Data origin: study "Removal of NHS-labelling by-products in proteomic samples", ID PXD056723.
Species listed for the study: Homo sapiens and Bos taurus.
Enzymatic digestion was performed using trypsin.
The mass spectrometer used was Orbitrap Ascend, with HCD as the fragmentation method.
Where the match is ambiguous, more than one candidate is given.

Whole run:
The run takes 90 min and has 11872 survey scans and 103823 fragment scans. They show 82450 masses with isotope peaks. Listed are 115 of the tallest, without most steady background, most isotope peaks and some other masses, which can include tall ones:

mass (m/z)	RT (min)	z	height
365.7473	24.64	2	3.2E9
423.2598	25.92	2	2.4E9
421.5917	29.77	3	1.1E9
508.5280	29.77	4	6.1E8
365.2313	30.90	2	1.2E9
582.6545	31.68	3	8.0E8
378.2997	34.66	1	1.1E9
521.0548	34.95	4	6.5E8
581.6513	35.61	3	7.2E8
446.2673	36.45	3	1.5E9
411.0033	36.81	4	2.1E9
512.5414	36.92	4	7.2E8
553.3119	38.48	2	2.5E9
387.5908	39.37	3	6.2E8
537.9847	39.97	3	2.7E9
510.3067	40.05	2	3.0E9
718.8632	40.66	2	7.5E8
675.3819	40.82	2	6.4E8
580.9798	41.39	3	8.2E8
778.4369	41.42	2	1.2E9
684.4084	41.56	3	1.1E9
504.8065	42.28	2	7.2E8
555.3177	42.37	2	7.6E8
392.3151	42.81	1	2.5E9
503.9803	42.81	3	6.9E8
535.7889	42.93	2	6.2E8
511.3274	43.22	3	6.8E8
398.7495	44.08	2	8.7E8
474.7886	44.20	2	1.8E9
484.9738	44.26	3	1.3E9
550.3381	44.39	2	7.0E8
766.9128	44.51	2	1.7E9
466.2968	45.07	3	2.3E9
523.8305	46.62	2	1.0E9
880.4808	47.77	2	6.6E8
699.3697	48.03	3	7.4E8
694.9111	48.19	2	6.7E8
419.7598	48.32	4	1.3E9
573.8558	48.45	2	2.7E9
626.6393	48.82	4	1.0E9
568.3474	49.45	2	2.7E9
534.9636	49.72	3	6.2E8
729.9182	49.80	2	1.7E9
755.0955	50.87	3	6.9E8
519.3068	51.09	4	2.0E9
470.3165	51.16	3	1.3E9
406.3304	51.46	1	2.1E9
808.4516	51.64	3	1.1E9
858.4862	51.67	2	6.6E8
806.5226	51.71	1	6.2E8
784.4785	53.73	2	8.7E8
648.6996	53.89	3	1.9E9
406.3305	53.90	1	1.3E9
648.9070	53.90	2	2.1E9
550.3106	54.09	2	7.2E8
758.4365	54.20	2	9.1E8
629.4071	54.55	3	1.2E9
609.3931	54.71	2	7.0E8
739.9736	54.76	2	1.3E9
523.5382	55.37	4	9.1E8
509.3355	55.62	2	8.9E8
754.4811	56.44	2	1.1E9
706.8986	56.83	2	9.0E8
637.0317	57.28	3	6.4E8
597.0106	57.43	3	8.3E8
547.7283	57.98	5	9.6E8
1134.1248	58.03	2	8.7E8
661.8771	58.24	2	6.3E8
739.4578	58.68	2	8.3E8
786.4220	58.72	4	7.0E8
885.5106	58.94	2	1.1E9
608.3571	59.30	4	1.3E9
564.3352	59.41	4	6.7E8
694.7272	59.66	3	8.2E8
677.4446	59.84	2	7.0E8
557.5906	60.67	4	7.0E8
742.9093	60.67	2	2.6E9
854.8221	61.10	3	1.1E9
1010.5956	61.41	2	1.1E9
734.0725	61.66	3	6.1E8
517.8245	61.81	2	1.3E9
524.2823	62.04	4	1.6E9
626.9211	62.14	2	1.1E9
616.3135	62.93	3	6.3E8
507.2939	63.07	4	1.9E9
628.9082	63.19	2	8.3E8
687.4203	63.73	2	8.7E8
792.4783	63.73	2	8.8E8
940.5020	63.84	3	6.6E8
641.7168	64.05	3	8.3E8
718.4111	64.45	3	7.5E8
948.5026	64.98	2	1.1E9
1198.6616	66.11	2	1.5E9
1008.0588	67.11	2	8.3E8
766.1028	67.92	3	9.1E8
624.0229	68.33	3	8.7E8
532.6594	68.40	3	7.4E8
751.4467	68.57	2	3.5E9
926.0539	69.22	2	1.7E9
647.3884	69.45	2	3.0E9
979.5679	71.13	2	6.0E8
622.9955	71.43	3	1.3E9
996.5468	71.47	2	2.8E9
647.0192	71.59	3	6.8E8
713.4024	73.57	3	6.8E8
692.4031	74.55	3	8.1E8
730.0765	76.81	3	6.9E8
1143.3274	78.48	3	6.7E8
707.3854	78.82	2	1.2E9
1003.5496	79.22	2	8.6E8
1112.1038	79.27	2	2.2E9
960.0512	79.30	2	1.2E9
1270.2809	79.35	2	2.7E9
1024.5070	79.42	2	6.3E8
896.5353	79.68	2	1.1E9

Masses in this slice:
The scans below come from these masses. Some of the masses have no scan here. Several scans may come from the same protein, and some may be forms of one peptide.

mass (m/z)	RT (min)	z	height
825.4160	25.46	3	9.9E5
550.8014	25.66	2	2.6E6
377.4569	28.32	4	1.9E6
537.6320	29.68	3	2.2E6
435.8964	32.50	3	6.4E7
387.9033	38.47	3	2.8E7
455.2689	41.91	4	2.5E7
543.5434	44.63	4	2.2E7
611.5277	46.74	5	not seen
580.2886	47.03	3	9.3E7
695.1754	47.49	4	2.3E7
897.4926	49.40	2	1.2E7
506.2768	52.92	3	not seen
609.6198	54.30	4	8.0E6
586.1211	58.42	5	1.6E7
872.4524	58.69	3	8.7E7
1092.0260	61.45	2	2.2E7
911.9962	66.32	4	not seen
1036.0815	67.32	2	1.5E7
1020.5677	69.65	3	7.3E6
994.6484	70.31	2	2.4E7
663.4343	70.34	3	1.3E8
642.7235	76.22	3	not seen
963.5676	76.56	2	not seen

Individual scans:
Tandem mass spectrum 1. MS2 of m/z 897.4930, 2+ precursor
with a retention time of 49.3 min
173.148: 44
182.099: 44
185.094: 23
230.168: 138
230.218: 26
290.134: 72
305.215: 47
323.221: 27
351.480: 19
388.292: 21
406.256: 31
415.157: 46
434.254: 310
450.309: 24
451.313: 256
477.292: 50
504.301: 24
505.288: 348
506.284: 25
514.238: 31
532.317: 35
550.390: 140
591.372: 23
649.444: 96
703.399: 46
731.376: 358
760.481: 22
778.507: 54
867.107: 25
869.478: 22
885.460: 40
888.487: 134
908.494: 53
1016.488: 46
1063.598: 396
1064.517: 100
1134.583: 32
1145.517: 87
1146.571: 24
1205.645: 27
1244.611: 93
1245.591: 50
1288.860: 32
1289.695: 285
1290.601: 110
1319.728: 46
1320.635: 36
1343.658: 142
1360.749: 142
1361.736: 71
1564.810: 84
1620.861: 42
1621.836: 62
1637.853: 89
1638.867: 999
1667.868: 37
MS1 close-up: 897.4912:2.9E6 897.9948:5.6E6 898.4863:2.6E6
Peptide candidates:
1) (tmtpro)-EAPEPGMEVVK(tmtpro) - 0.99
Ions assigned: 406.256 [a1], 415.157 [internal EPGM], 434.254 [b1], 451.313 [y1], 477.292 [a2], 505.288 [b2], 532.317 [y7^2], 550.390 [y2], 649.444 [y3], 731.376 [b4], 760.481 [y4-H2O], 778.507 [y4], 885.460 [b6], 888.487 [parent-H2O^2], 1016.488 [b7], 1063.598 [y7], 1145.517 [b8], 1244.611 [b9], 1289.695 [y9], 1343.658 [b10], 1360.749 [y10]

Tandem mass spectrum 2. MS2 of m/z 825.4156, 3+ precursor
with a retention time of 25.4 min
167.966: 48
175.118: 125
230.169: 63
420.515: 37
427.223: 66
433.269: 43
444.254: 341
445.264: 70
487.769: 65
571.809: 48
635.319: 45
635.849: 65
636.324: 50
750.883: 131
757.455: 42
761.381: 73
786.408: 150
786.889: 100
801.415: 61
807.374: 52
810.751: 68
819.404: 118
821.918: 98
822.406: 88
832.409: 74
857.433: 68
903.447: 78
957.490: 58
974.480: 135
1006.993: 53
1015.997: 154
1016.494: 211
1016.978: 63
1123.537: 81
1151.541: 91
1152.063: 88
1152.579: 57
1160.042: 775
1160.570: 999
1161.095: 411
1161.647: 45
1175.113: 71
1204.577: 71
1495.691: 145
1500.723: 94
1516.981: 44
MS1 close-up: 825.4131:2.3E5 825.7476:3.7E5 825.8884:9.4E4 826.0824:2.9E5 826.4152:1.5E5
Peptide candidates:
1) (tmtpro)-QQQREPAQTEAAASTEPATR - 0.99
Ions assigned: 175.118 [y1], 427.223 [y4-NH3], 433.269 [b1], 444.254 [y4], 487.769 [b5^2], 571.809 [b7^2], 635.849 [b8^2], 750.883 [b10^2], 761.381 [y7], 786.408 [b11^2], 819.404 [parent-H2O^3], 821.918 [b12^2], 832.409 [y8], 857.433 [b13^2], 903.447 [y9], 957.490 [b5-NH3], 974.480 [y10], 1006.993 [b16-H2O^2], 1015.997 [b16^2], 1016.494 [b16^2 13C], 1204.577 [y12], 1500.723 [y15]

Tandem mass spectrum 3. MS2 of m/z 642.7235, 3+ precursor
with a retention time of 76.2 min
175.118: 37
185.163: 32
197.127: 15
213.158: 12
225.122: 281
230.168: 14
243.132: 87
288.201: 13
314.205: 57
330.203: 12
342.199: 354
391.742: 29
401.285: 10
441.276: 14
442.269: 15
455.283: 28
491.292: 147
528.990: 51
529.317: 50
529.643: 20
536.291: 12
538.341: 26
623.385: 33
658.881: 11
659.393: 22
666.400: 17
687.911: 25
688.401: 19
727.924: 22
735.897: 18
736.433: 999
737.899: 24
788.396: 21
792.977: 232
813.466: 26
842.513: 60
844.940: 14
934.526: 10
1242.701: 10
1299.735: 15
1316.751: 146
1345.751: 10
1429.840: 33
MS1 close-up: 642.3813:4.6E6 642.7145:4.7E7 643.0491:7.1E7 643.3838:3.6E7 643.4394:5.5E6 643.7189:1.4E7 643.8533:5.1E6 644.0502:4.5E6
Peptide candidates:
1) (ac)-SLVIPEK(tmtpro)FQHILR - 0.90
Ions assigned: 175.118 [y1], 185.163 [internal LV-CO], 213.158 [internal LV], 225.122 [b2-H2O], 243.132 [b2], 288.201 [y2], 314.205 [a3], 342.199 [b3], 401.285 [y3], 455.283 [b4], 528.990 [y10^3], 538.341 [y4], 623.385 [y7^2], 666.400 [y5], 687.911 [y8^2], 727.924 [y9-NH3^2], 736.433 [y9^2], 792.977 [y10^2], 813.466 [y6], 842.513 [y11^2], 934.526 [internal PEK(tmtpro)FQ]

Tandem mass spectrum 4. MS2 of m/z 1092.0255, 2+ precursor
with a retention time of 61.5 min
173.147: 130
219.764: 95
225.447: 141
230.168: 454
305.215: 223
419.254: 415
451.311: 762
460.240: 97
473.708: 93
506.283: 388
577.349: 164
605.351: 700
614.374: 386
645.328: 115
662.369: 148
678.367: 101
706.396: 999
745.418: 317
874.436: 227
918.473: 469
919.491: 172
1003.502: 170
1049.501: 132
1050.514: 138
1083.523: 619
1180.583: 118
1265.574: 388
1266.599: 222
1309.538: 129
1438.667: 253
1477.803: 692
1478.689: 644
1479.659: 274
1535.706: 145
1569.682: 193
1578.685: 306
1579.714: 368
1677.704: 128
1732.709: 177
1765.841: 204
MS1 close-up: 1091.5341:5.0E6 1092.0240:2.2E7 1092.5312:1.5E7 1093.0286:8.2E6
Peptide candidates:
1) (tmtpro)-NSVTPDMMEEMYK(tmtpro) - 0.99
Ions assigned: 419.254 [b1], 451.311 [y1], 506.283 [b2], 577.349 [a3], 605.351 [b3], 614.374 [y2], 706.396 [b4], 745.418 [y3], 918.473 [b6], 1003.502 [y5], 1049.501 [b7], 1083.523 [parent-NH3^2], 1265.574 [y7], 1569.682 [b11], 1578.685 [y10], 1732.709 [b12]

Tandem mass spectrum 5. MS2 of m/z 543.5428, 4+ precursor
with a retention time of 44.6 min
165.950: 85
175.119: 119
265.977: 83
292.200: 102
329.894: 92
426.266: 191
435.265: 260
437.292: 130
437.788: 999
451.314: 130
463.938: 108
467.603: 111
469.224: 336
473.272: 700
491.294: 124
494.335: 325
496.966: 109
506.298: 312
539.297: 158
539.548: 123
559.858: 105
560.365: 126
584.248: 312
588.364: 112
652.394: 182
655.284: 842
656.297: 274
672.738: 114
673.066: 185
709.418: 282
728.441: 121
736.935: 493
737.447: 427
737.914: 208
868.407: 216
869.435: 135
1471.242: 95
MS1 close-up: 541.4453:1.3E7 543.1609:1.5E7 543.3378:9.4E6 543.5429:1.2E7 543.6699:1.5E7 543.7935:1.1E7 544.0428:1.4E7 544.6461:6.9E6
Peptide candidates:
1) (tmtpro)-K(tmtpro)HIMGQNVADYMR - 0.99
Ions assigned: 175.119 [y1], 292.200 [b2^3], 329.894 [b3^3], 435.265 [b6^3], 437.788 [b2^2], 469.224 [y3], 473.272 [b7^3], 494.335 [b3^2], 506.298 [b8^3], 539.297 [parent-NH3^4], 539.548 [parent-NH3^4 13C], 559.858 [b4^2], 584.248 [y4], 588.364 [b5^2], 652.394 [b6^2], 655.284 [y5], 709.418 [b7^2], 868.407 [y7]

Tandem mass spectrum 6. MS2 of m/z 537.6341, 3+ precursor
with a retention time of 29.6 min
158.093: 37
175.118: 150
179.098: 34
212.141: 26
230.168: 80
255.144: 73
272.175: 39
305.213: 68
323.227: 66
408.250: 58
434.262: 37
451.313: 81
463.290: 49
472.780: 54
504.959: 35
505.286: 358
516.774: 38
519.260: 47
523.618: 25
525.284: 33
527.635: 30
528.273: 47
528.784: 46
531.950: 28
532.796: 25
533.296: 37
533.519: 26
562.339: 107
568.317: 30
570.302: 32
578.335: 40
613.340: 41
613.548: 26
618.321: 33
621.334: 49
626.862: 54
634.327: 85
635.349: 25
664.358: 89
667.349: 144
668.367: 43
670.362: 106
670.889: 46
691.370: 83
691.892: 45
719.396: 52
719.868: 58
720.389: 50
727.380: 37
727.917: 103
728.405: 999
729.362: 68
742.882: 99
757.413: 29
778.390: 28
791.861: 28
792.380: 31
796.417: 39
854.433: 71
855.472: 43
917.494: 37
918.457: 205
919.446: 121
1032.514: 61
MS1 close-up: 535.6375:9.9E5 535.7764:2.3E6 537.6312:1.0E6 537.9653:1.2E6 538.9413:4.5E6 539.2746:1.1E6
Peptide candidates:
1) (tmtpro)-ASVPREPGGPSPR - 0.99
Ions assigned: 158.093 [y1-NH3], 175.118 [y1], 255.144 [y2-NH3], 272.175 [y2], 408.250 [b5^2], 463.290 [b2], 472.780 [b6^2], 516.774 [y10-NH3^2], 525.284 [y10^2], 531.950 [parent-NH3^3], 570.302 [y6], 578.335 [b9^2], 618.321 [y12^2], 626.862 [b10^2], 667.349 [y7], 670.362 [b11^2], 778.390 [y8-H2O], 1032.514 [y10-NH3]

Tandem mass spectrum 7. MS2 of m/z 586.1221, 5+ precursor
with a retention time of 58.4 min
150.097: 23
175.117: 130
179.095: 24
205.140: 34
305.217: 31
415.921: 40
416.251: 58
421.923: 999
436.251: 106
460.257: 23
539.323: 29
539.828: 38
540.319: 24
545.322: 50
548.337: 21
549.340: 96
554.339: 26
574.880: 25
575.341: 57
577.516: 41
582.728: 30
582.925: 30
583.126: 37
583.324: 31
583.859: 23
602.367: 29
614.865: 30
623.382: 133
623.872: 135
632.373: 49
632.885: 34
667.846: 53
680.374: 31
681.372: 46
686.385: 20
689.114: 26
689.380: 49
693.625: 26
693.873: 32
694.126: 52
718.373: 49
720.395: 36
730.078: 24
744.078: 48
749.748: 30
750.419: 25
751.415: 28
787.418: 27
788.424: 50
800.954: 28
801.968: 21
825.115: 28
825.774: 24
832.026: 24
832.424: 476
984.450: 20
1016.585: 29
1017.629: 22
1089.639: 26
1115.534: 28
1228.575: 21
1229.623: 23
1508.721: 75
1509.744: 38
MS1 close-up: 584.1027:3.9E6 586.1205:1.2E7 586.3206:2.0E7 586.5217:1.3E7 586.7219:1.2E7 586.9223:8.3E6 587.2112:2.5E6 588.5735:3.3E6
Peptide candidates:
1) (tmtpro)-MIMATNRPDTLDPALLRPGRLDR - 0.90
Ions assigned: 175.117 [y1], 421.923 [y11^3], 436.251 [b1], 539.828 [y9-NH3^2], 548.337 [y9^2], 549.340 [b2], 575.341 [y10-NH3^2], 582.728 [parent-NH3^5], 582.925 [parent-NH3^5 13C], 583.126 [parent-NH3^5 13C2], 583.324 [parent-NH3^5 13C3], 583.859 [y10^2], 623.382 [y11-H2O^2], 623.872 [y11-NH3^2], 667.846 [b9^2], 680.374 [b3], 718.373 [b10^2], 749.748 [y20^3], 751.415 [b4], 832.424 [b12^2]

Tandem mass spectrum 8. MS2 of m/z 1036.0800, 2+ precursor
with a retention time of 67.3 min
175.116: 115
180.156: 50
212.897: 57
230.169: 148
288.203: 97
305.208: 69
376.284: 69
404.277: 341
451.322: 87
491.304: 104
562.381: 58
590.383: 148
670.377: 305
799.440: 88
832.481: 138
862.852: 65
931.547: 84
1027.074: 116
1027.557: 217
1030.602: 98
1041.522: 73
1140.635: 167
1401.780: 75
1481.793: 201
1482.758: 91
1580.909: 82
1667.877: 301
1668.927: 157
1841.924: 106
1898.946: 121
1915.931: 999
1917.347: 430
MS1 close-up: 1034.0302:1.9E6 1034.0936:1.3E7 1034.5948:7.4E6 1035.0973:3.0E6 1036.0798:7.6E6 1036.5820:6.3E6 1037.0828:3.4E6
Peptide candidates:
1) (tmtpro)-VSVNGAVVLEEPVGELR - 0.99
Ions assigned: 175.116 [y1], 288.203 [y2], 376.284 [a1], 404.277 [b1], 491.304 [b2], 562.381 [a3], 590.383 [b3], 670.377 [y6], 799.440 [y7], 832.481 [b6], 931.547 [b7], 1027.074 [parent-H2O^2], 1027.557 [parent-NH3^2], 1030.602 [b8], 1140.635 [y10], 1401.780 [b11], 1481.793 [y14], 1580.909 [b13-NH3], 1667.877 [y16]

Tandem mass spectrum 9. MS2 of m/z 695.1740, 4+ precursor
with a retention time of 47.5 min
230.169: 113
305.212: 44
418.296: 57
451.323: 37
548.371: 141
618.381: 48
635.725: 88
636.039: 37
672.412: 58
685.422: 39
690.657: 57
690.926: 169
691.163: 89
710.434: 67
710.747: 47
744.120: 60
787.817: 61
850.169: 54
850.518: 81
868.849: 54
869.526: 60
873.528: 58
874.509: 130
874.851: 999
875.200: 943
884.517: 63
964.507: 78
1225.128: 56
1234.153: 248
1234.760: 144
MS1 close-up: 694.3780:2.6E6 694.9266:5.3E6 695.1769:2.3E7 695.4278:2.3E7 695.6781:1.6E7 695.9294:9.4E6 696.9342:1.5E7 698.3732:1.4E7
Peptide candidates:
1) (tmtpro)-LVIQDK(tmtpro)NK(tmtpro)YNTPK(tmtpro) - 0.98
Ions assigned: 305.212 [tag ion], 418.296 [b1], 451.323 [y1], 548.371 [y2], 635.725 [y8^3], 672.412 [b9^3], 690.926 [parent-NH3^4], 710.434 [b7^2], 744.120 [b11^3], 873.528 [b5]

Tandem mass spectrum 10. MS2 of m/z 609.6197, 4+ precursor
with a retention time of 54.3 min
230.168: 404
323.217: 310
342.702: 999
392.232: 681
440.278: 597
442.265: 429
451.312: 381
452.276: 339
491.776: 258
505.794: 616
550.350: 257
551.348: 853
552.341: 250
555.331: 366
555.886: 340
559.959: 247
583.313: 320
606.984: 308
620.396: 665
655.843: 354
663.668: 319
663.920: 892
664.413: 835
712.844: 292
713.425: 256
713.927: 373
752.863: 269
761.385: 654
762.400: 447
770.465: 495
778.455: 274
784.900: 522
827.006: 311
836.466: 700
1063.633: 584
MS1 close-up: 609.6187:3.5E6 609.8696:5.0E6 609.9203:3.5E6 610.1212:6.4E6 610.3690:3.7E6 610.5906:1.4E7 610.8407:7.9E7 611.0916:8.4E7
Peptide candidates:
1) (tmtpro)-HLEVLNVSENK(tmtpro)LK(tmtpro) - 0.99
Ions assigned: 342.702 [b3^2], 392.232 [b4^2], 442.265 [b1], 451.312 [y1], 505.794 [b6^2], 555.331 [b7^2], 555.886 [y4^2], 620.396 [y5^2], 663.920 [y6^2], 770.465 [y8^2], 827.006 [y9^2]

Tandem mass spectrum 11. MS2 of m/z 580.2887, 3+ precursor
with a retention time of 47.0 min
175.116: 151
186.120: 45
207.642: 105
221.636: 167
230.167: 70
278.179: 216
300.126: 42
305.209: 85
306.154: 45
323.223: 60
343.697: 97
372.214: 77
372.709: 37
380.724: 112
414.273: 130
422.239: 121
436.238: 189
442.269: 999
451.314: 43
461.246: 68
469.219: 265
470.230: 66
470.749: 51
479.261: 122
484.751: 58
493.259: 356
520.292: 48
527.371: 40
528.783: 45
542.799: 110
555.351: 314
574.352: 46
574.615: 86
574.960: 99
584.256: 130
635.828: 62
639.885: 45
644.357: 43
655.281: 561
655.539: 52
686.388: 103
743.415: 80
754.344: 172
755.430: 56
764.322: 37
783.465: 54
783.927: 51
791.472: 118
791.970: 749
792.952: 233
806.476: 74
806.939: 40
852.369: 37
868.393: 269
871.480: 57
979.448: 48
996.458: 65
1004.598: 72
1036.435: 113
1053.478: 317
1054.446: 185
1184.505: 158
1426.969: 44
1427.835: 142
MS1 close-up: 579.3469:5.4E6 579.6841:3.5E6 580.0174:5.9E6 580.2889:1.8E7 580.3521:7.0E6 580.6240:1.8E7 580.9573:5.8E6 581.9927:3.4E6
Against scan 5, the neutral mass is about 432.30 Da lighter. The peaks in common include scan 5's y1, y3, y4, y5 and y7. Shifted by that mass, divided by the ion's charge: scan 5's b2^2 to 221.636 (b1^2 here), b3^2 to 278.179 (b2^2 here), b5^2 to 372.214 (b4^2 here), b6^2 to 436.238 (b5^2 here), b7^2 to 493.259 (b6^2 here).
Peptide candidates:
1) (tmtpro)-HIMGQNVADYMR - 0.99
Ions assigned: 175.116 [y1], 221.636 [b1^2], 278.179 [b2^2], 300.126 [internal GQN], 305.209 [tag ion], 306.154 [y2], 343.697 [b3^2], 372.214 [b4^2], 414.273 [a1], 436.238 [b5^2], 442.269 [b1], 469.219 [y3], 484.751 [b6-NH3^2], 493.259 [b6^2], 527.371 [a2], 542.799 [b7^2], 555.351 [b2], 574.615 [parent-NH3^3], 584.256 [y4], 635.828 [b9^2], 655.281 [y5], 686.388 [b3], 743.415 [b4], 754.344 [y6], 868.393 [y7], 871.480 [b5], 979.448 [y8-NH3], 996.458 [y8], 1036.435 [y9-NH3], 1053.478 [y9], 1184.505 [y10]

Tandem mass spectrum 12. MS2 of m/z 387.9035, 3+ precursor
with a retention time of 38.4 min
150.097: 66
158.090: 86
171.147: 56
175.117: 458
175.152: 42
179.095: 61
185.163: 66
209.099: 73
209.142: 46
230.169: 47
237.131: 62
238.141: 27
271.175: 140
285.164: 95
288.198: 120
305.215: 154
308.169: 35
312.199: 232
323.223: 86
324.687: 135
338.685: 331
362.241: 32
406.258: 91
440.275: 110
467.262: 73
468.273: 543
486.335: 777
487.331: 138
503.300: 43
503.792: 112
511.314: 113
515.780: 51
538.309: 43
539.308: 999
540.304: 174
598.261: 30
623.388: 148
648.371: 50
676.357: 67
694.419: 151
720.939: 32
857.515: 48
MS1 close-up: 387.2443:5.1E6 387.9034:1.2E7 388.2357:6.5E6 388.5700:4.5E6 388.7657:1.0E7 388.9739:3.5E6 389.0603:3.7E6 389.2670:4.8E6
Peptide candidates:
1) (tmtpro)-YAHVVLR - 0.99
Ions assigned: 158.090 [y1-NH3], 175.117 [y1], 209.099 [internal AH], 237.131 [internal HV], 271.175 [y2-NH3], 288.198 [y2], 308.169 [internal AHV], 312.199 [y5^2], 338.685 [b3^2], 440.275 [a1], 468.273 [b1], 486.335 [y4], 511.314 [a2], 539.308 [b2], 623.388 [y5], 648.371 [a3], 676.357 [b3], 694.419 [y6]

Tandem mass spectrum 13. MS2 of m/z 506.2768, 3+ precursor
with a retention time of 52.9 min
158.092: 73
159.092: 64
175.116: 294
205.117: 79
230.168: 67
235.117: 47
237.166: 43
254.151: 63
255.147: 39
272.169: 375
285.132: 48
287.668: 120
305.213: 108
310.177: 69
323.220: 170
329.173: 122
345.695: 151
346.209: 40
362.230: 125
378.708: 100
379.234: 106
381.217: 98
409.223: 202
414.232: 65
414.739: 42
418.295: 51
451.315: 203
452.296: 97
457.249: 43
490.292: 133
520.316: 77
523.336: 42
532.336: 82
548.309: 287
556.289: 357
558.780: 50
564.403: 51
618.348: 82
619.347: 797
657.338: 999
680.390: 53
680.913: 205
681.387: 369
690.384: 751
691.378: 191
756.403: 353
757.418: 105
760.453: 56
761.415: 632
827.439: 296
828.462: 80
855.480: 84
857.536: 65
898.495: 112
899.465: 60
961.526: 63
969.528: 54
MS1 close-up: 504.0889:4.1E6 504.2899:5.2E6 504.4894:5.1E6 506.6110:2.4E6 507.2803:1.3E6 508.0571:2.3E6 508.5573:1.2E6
Peptide candidates:
1) (tmtpro)-GWAAAVTFHPR - 0.99
Ions assigned: 158.092 [y1-NH3], 159.092 [imm W], 175.116 [y1], 205.117 [y3^2], 235.117 [internal HP], 255.147 [y2-NH3], 272.169 [y2], 285.132 [internal FH], 305.213 [tag ion], 329.173 [y5^2], 362.230 [b1], 378.708 [y6^2], 409.223 [y3], 414.232 [y7^2], 520.316 [a2], 548.309 [b2], 556.289 [y4], 619.347 [b3], 657.338 [y5], 690.384 [b4], 756.403 [y6], 761.415 [b5], 827.439 [y7], 898.495 [y8], 961.526 [b7], 969.528 [y9]

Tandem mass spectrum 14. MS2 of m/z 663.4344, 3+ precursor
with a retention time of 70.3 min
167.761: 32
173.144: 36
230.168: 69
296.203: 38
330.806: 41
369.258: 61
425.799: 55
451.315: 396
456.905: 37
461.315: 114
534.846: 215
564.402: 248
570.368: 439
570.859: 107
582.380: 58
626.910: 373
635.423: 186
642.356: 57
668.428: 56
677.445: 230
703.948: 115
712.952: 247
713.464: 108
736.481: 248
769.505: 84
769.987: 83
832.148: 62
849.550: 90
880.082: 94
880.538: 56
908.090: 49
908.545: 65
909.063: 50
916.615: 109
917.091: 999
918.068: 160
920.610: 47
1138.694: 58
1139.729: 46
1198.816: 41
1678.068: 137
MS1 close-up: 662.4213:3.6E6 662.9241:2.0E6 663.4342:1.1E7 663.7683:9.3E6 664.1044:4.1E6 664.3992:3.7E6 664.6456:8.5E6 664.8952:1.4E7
Peptide candidates:
1) (tmtpro)-K(tmtpro)IAFAITAIK(tmtpro) - 0.99
Ions assigned: 369.258 [b1^2], 425.799 [b2^2], 451.315 [y1], 461.315 [b3^2], 534.846 [b4^2], 564.402 [y2], 570.368 [b5^2], 626.910 [b6^2], 668.428 [b7-H2O^2], 677.445 [b7^2], 703.948 [b8-H2O^2], 712.952 [b8^2], 736.481 [y4], 769.505 [b9^2], 849.550 [y5], 920.610 [y6], 1138.694 [y8], 1139.729 [b5]

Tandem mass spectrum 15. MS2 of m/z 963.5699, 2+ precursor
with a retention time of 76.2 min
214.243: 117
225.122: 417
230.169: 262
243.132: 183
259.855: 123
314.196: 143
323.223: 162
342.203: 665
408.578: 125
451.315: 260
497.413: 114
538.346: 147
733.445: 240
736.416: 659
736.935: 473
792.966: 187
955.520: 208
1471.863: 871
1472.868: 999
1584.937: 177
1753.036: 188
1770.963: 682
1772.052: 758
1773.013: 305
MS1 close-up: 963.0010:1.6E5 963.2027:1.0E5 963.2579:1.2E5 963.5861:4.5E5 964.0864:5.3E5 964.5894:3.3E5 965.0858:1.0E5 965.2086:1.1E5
The same neutral mass as scan 3, at another charge and at about the same time. Shared peaks include scan 3's b2, b3, y4 and y10^2.
Peptide candidates:
1) (ac)-SLVIPEK(tmtpro)FQHILR - 0.90
Ions assigned: 225.122 [b2-H2O], 243.132 [b2], 342.203 [b3], 538.346 [y4], 792.966 [y10^2], 1471.863 [y9], 1472.868 [y9 13C], 1584.937 [y10]

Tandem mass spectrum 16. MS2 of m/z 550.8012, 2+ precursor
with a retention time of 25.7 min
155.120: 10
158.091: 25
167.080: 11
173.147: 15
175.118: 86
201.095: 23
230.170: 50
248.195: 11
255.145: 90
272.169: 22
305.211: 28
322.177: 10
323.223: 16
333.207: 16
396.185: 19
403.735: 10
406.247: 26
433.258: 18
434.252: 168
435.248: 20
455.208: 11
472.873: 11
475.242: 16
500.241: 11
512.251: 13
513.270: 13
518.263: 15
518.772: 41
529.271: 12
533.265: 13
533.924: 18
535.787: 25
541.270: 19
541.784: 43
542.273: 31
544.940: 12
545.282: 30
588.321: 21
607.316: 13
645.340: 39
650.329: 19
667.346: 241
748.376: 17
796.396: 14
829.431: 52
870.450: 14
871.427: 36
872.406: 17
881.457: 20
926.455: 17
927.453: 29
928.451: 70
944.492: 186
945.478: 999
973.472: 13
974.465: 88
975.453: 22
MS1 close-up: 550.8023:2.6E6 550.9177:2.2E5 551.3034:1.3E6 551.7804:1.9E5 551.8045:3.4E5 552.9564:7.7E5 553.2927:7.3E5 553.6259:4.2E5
Against scan 6, this peptide measures about 510.29 Da lighter. Shared peaks include scan 6's y1, y2 and y7.
Peptide candidates:
1) (tmtpro)-EPGGPSPR - 0.98
Ions assigned: 158.091 [y1-NH3], 175.118 [y1], 255.145 [y2-NH3], 272.169 [y2], 305.211 [tag ion], 396.185 [internal PGGPS], 434.252 [b1], 513.270 [y5], 541.784 [parent-H2O^2], 588.321 [b3], 645.340 [b4], 650.329 [y7-NH3], 667.346 [y7], 829.431 [b6]

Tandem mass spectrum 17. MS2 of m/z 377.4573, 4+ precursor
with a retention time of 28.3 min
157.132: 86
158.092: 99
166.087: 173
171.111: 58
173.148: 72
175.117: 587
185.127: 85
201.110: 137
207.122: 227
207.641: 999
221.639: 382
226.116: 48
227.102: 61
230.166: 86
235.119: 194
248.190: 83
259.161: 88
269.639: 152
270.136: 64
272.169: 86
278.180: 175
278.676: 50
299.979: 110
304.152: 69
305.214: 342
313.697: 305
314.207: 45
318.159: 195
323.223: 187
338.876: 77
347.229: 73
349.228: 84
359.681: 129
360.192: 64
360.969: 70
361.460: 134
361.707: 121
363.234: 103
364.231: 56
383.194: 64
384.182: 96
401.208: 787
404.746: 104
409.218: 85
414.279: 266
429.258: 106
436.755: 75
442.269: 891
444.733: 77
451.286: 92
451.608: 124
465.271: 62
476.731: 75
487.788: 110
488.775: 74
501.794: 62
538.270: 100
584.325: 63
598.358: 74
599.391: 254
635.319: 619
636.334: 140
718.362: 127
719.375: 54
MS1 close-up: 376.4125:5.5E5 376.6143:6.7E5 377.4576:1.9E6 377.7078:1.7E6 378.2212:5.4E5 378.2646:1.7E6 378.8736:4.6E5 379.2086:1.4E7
Peptide candidates:
1) (tmtpro)-HLAVM(ox)PHPER - 0.99
Ions assigned: 157.132 [internal LA-CO], 158.092 [y1-NH3], 171.111 [internal AV], 175.117 [y1], 185.127 [internal LA], 201.110 [y3^2], 207.122 [internal PH-CO], 221.639 [b1^2], 227.102 [internal PE], 235.119 [internal PH], 269.639 [y4^2], 278.180 [b2^2], 305.214 [tag ion], 313.697 [b3^2], 318.159 [y8^3], 361.460 [parent-CH4SO^4], 363.234 [b4^2], 383.194 [y3-H2O], 384.182 [y3-NH3], 401.208 [y3], 414.279 [a1], 436.755 [b5^2], 442.269 [b1], 444.733 [y8-CH4SO^2], 476.731 [y8^2], 538.270 [y4], 635.319 [y5], 718.362 [y6-CH4SO]

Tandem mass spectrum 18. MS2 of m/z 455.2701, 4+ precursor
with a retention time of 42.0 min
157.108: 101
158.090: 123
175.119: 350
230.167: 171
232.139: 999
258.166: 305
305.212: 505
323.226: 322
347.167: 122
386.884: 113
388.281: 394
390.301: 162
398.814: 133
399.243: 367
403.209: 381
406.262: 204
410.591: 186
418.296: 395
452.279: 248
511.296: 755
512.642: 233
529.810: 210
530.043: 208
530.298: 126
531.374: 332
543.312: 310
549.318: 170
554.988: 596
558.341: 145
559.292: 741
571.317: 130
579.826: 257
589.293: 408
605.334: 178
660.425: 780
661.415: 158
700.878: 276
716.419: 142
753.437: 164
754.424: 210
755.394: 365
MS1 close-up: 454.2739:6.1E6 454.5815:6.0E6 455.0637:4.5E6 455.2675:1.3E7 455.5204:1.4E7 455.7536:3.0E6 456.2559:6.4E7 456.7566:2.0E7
Peptide candidates:
1) (tmtpro)-LLEHK(tmtpro)EIDGR - 0.99
Ions assigned: 157.108 [y1-H2O], 158.090 [y1-NH3], 175.119 [y1], 232.139 [y2], 305.212 [tag ion], 347.167 [y3], 386.884 [y7^3], 390.301 [a1], 399.243 [b4^2], 410.591 [b5^3], 418.296 [b1], 511.296 [y6^2], 531.374 [b2], 571.317 [y7-NH3^2], 579.826 [y7^2], 589.293 [y5], 660.425 [b3], 700.878 [y9^2]

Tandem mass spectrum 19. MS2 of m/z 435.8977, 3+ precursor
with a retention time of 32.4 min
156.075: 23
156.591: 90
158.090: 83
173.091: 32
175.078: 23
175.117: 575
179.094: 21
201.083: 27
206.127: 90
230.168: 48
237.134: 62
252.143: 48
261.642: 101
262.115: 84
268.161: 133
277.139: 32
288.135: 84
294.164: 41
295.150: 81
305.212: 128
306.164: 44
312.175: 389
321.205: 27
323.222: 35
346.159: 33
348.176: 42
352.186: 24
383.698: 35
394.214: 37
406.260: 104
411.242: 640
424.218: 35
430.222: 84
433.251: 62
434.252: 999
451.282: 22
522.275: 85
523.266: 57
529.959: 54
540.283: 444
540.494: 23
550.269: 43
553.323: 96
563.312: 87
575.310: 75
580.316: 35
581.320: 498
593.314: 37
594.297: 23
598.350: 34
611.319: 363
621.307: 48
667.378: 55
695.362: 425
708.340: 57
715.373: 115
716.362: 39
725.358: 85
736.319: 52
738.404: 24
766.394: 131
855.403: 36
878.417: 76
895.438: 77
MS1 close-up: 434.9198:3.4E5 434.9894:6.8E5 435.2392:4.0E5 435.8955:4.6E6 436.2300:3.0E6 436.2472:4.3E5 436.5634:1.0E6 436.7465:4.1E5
Peptide candidates:
1) (tmtpro)-EFNAEVHR - 0.99
Ions assigned: 156.591 [y2^2], 158.090 [y1-NH3], 173.091 [internal AE-CO], 175.117 [y1], 201.083 [internal AE], 206.127 [y3^2], 237.134 [internal VH], 261.642 [y4-H2O^2], 262.115 [internal FN], 294.164 [y2-H2O], 295.150 [y2-NH3], 305.212 [tag ion], 306.164 [y5^2], 312.175 [y2], 394.214 [y3-NH3], 406.260 [a1], 411.242 [y3], 430.222 [parent-NH3^3], 434.252 [b1], 522.275 [y4-H2O], 540.283 [y4], 553.323 [a2], 563.312 [b2-H2O], 581.320 [b2], 593.314 [y5-H2O], 594.297 [y5-NH3], 611.319 [y5], 695.362 [b3], 708.340 [y6-NH3], 725.358 [y6], 738.404 [a4], 766.394 [b4], 855.403 [y7-NH3], 878.417 [b5-NH3], 895.438 [b5]

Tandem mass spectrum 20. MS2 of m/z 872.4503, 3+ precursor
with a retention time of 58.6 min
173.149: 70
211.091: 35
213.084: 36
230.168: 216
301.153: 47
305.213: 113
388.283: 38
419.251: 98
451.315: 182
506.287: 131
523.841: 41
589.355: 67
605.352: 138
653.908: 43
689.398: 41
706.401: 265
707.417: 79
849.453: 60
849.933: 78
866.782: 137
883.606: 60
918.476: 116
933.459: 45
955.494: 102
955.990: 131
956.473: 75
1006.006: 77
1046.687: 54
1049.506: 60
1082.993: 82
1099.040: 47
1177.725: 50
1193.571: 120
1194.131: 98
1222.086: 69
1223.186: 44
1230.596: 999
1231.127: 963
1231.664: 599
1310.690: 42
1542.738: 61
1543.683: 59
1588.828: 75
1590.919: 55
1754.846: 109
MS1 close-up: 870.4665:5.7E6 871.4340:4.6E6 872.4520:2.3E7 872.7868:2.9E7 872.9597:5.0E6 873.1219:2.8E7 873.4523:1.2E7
Compared with scan 4, this peptide measures about 432.29 Da heavier. Shared peaks include that scan's b1, b2, b3, b4, b6, b7 and y1. Shifted by that mass: that scan's y2 to 1046.687 (y3 here), y3 to 1177.725 (y4 here).
Peptide candidates:
1) (tmtpro)-NSVTPDMMEEMYK(tmtpro)K(tmtpro) - 0.99
Ions assigned: 305.213 [tag ion], 419.251 [b1], 451.315 [y1], 506.287 [b2], 523.841 [y3^2], 589.355 [y4^2], 605.352 [b3], 706.401 [b4], 849.453 [y8^2], 866.782 [parent-NH3^3], 883.606 [y2], 918.476 [b6], 955.494 [y10^2], 955.990 [y10^2 13C], 1006.006 [y11^2], 1046.687 [y3], 1049.506 [b7], 1099.040 [y13^2], 1177.725 [y4]

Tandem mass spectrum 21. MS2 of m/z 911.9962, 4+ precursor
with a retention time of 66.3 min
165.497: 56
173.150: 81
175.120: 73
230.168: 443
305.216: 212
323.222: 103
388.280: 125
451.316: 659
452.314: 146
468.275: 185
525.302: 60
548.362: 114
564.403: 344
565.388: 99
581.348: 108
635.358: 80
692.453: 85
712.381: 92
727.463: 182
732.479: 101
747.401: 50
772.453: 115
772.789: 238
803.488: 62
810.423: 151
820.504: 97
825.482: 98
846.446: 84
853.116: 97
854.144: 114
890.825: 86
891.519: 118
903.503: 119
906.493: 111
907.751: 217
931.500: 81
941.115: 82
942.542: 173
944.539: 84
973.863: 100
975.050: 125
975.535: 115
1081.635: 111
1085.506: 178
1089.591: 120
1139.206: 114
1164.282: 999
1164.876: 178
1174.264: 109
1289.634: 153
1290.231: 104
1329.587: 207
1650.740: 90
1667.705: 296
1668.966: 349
Peptide candidates:
1) (tmtpro)-YLMEEDEDAYK(tmtpro)K(tmtpro)QFSQYIK(tmtpro) - 0.90
Ions assigned: 451.316 [y1], 468.275 [b1], 564.403 [y2], 581.348 [b2], 727.463 [y3], 772.789 [y11^3], 825.482 [y8^2], 854.144 [y13^3], 907.751 [parent-NH3^4], 942.542 [y5], 1085.506 [b6], 1329.587 [b8]

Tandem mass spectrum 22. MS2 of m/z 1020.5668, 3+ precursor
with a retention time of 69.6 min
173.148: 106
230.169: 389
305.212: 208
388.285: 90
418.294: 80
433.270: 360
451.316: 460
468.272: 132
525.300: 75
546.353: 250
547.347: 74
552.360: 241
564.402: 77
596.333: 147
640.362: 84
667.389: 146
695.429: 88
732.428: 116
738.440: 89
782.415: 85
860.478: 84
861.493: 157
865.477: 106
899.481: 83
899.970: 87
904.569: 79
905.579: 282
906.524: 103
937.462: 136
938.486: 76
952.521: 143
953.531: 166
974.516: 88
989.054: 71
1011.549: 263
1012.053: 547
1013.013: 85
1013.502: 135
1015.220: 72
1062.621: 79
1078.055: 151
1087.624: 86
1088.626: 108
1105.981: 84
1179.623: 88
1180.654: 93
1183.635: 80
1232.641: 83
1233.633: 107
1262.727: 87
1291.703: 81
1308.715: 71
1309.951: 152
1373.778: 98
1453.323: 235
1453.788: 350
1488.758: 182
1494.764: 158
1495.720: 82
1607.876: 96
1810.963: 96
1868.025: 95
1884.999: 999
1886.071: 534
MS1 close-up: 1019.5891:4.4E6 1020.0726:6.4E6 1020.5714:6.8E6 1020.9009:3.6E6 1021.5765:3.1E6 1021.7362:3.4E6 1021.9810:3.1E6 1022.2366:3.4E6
Peptide candidates:
1) (tmtpro)-YGAPEDWELK(tmtpro)TQQPLMLK(tmtpro) - 0.99
Ions assigned: 305.212 [tag ion], 451.316 [y1], 468.272 [b1], 525.300 [b2], 564.402 [y2], 596.333 [b3], 695.429 [y3], 899.481 [b10^2], 904.569 [y10^2], 905.579 [y5], 937.462 [b6], 1078.055 [b13^2], 1262.727 [y8]

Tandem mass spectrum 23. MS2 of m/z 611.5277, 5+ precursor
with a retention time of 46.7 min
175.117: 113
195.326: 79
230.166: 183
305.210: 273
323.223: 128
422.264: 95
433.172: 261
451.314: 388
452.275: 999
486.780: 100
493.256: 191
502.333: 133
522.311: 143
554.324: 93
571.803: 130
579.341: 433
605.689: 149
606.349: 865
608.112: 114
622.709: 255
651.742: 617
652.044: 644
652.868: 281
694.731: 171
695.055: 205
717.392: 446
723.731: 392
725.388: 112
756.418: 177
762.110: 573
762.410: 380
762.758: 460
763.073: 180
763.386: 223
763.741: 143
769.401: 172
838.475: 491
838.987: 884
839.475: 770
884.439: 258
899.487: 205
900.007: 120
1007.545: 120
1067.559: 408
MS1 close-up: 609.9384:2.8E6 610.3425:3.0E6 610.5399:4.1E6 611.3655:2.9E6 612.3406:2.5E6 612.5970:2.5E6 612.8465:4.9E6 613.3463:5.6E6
Peptide candidates:
1) (tmtpro)-FPGYDSESK(tmtpro)EFNAEVHRK(tmtpro) isolated at M+1 - 0.99
Ions assigned: 305.210 [tag ion], 451.314 [y1], 452.275 [b1], 522.311 [y6^2], 579.341 [y7^2], 606.349 [b3], 622.709 [y10^3], 652.868 [y8^2], 694.731 [y12^3], 717.392 [y9^2], 723.731 [y13^3], 769.401 [b4], 884.439 [b5]

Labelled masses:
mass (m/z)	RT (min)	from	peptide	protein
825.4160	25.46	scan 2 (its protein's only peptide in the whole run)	(tmtpro)-QQQREPAQTEAAASTEPATR	DDX51 (rests on one peptide)
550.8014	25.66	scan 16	(tmtpro)-EPGGPSPR	PFAS
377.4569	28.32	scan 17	(tmtpro)-HLAVM(ox)PHPER	PFAS
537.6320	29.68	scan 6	(tmtpro)-ASVPREPGGPSPR	PFAS
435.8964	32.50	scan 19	(tmtpro)-EFNAEVHR	RPL5
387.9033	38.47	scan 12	(tmtpro)-YAHVVLR	RPS18
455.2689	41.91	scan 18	(tmtpro)-LLEHK(tmtpro)EIDGR	PSMC6
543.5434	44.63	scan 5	(tmtpro)-K(tmtpro)HIMGQNVADYMR	RPL5
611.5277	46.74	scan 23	(tmtpro)-FPGYDSESK(tmtpro)EFNAEVHRK(tmtpro) isolated at M+1	RPL5
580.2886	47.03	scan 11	(tmtpro)-HIMGQNVADYMR	RPL5
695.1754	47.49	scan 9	(tmtpro)-LVIQDK(tmtpro)NK(tmtpro)YNTPK(tmtpro)	RPL5
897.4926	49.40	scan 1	(tmtpro)-EAPEPGMEVVK(tmtpro)	PFAS
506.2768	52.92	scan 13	(tmtpro)-GWAAAVTFHPR	PFAS
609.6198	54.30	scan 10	(tmtpro)-HLEVLNVSENK(tmtpro)LK(tmtpro)	TBCE
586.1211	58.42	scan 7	(tmtpro)-MIMATNRPDTLDPALLRPGRLDR	PSMC6
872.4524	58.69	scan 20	(tmtpro)-NSVTPDMMEEMYK(tmtpro)K(tmtpro)	RPL5
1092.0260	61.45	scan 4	(tmtpro)-NSVTPDMMEEMYK(tmtpro)	RPL5
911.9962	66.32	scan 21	(tmtpro)-YLMEEDEDAYK(tmtpro)K(tmtpro)QFSQYIK(tmtpro)	RPL5
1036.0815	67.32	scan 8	(tmtpro)-VSVNGAVVLEEPVGELR	PFAS
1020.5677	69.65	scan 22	(tmtpro)-YGAPEDWELK(tmtpro)TQQPLMLK(tmtpro)	TBCE
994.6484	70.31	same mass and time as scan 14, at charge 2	(tmtpro)-K(tmtpro)IAFAITAIK(tmtpro)	RPS18
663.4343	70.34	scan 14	(tmtpro)-K(tmtpro)IAFAITAIK(tmtpro)	RPS18
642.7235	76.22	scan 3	(ac)-SLVIPEK(tmtpro)FQHILR	RPS18
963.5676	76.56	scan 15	(ac)-SLVIPEK(tmtpro)FQHILR	RPS18

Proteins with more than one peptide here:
- Scans 1, 6, 8, 13, 16 and 17: 6 peptides of Phosphoribosylformylglycinamidine synthase (PFAS, O15067). These scans cover residues 441-451, 992-1008, 1052-1064, 1128-1138 and 1291-1300 of its 1338 residues.
- Scans 3, 12, 14 and 15: 3 peptides of Small ribosomal subunit protein uS13 (RPS18, P62269). These scans cover residues 2-14, 25-34 and 40-46 of its 152 residues.
- Scans 4, 5, 9, 11, 19, 20, 21 and 23: 8 peptides of Large ribosomal subunit protein uL18 (RPL5, P46777). These scans cover residues 36-48 and 180-242 of its 297 residues.
- Scans 7 and 18: 2 peptides of 26S proteasome regulatory subunit 10B (PSMC6, P62333). These scans cover residues 16-25 and 275-297 of its 389 residues.
- Scans 10 and 22: 2 peptides of Tubulin-specific chaperone E (TBCE, Q15813). These scans cover residues 180-192 and 425-442 of its 527 residues.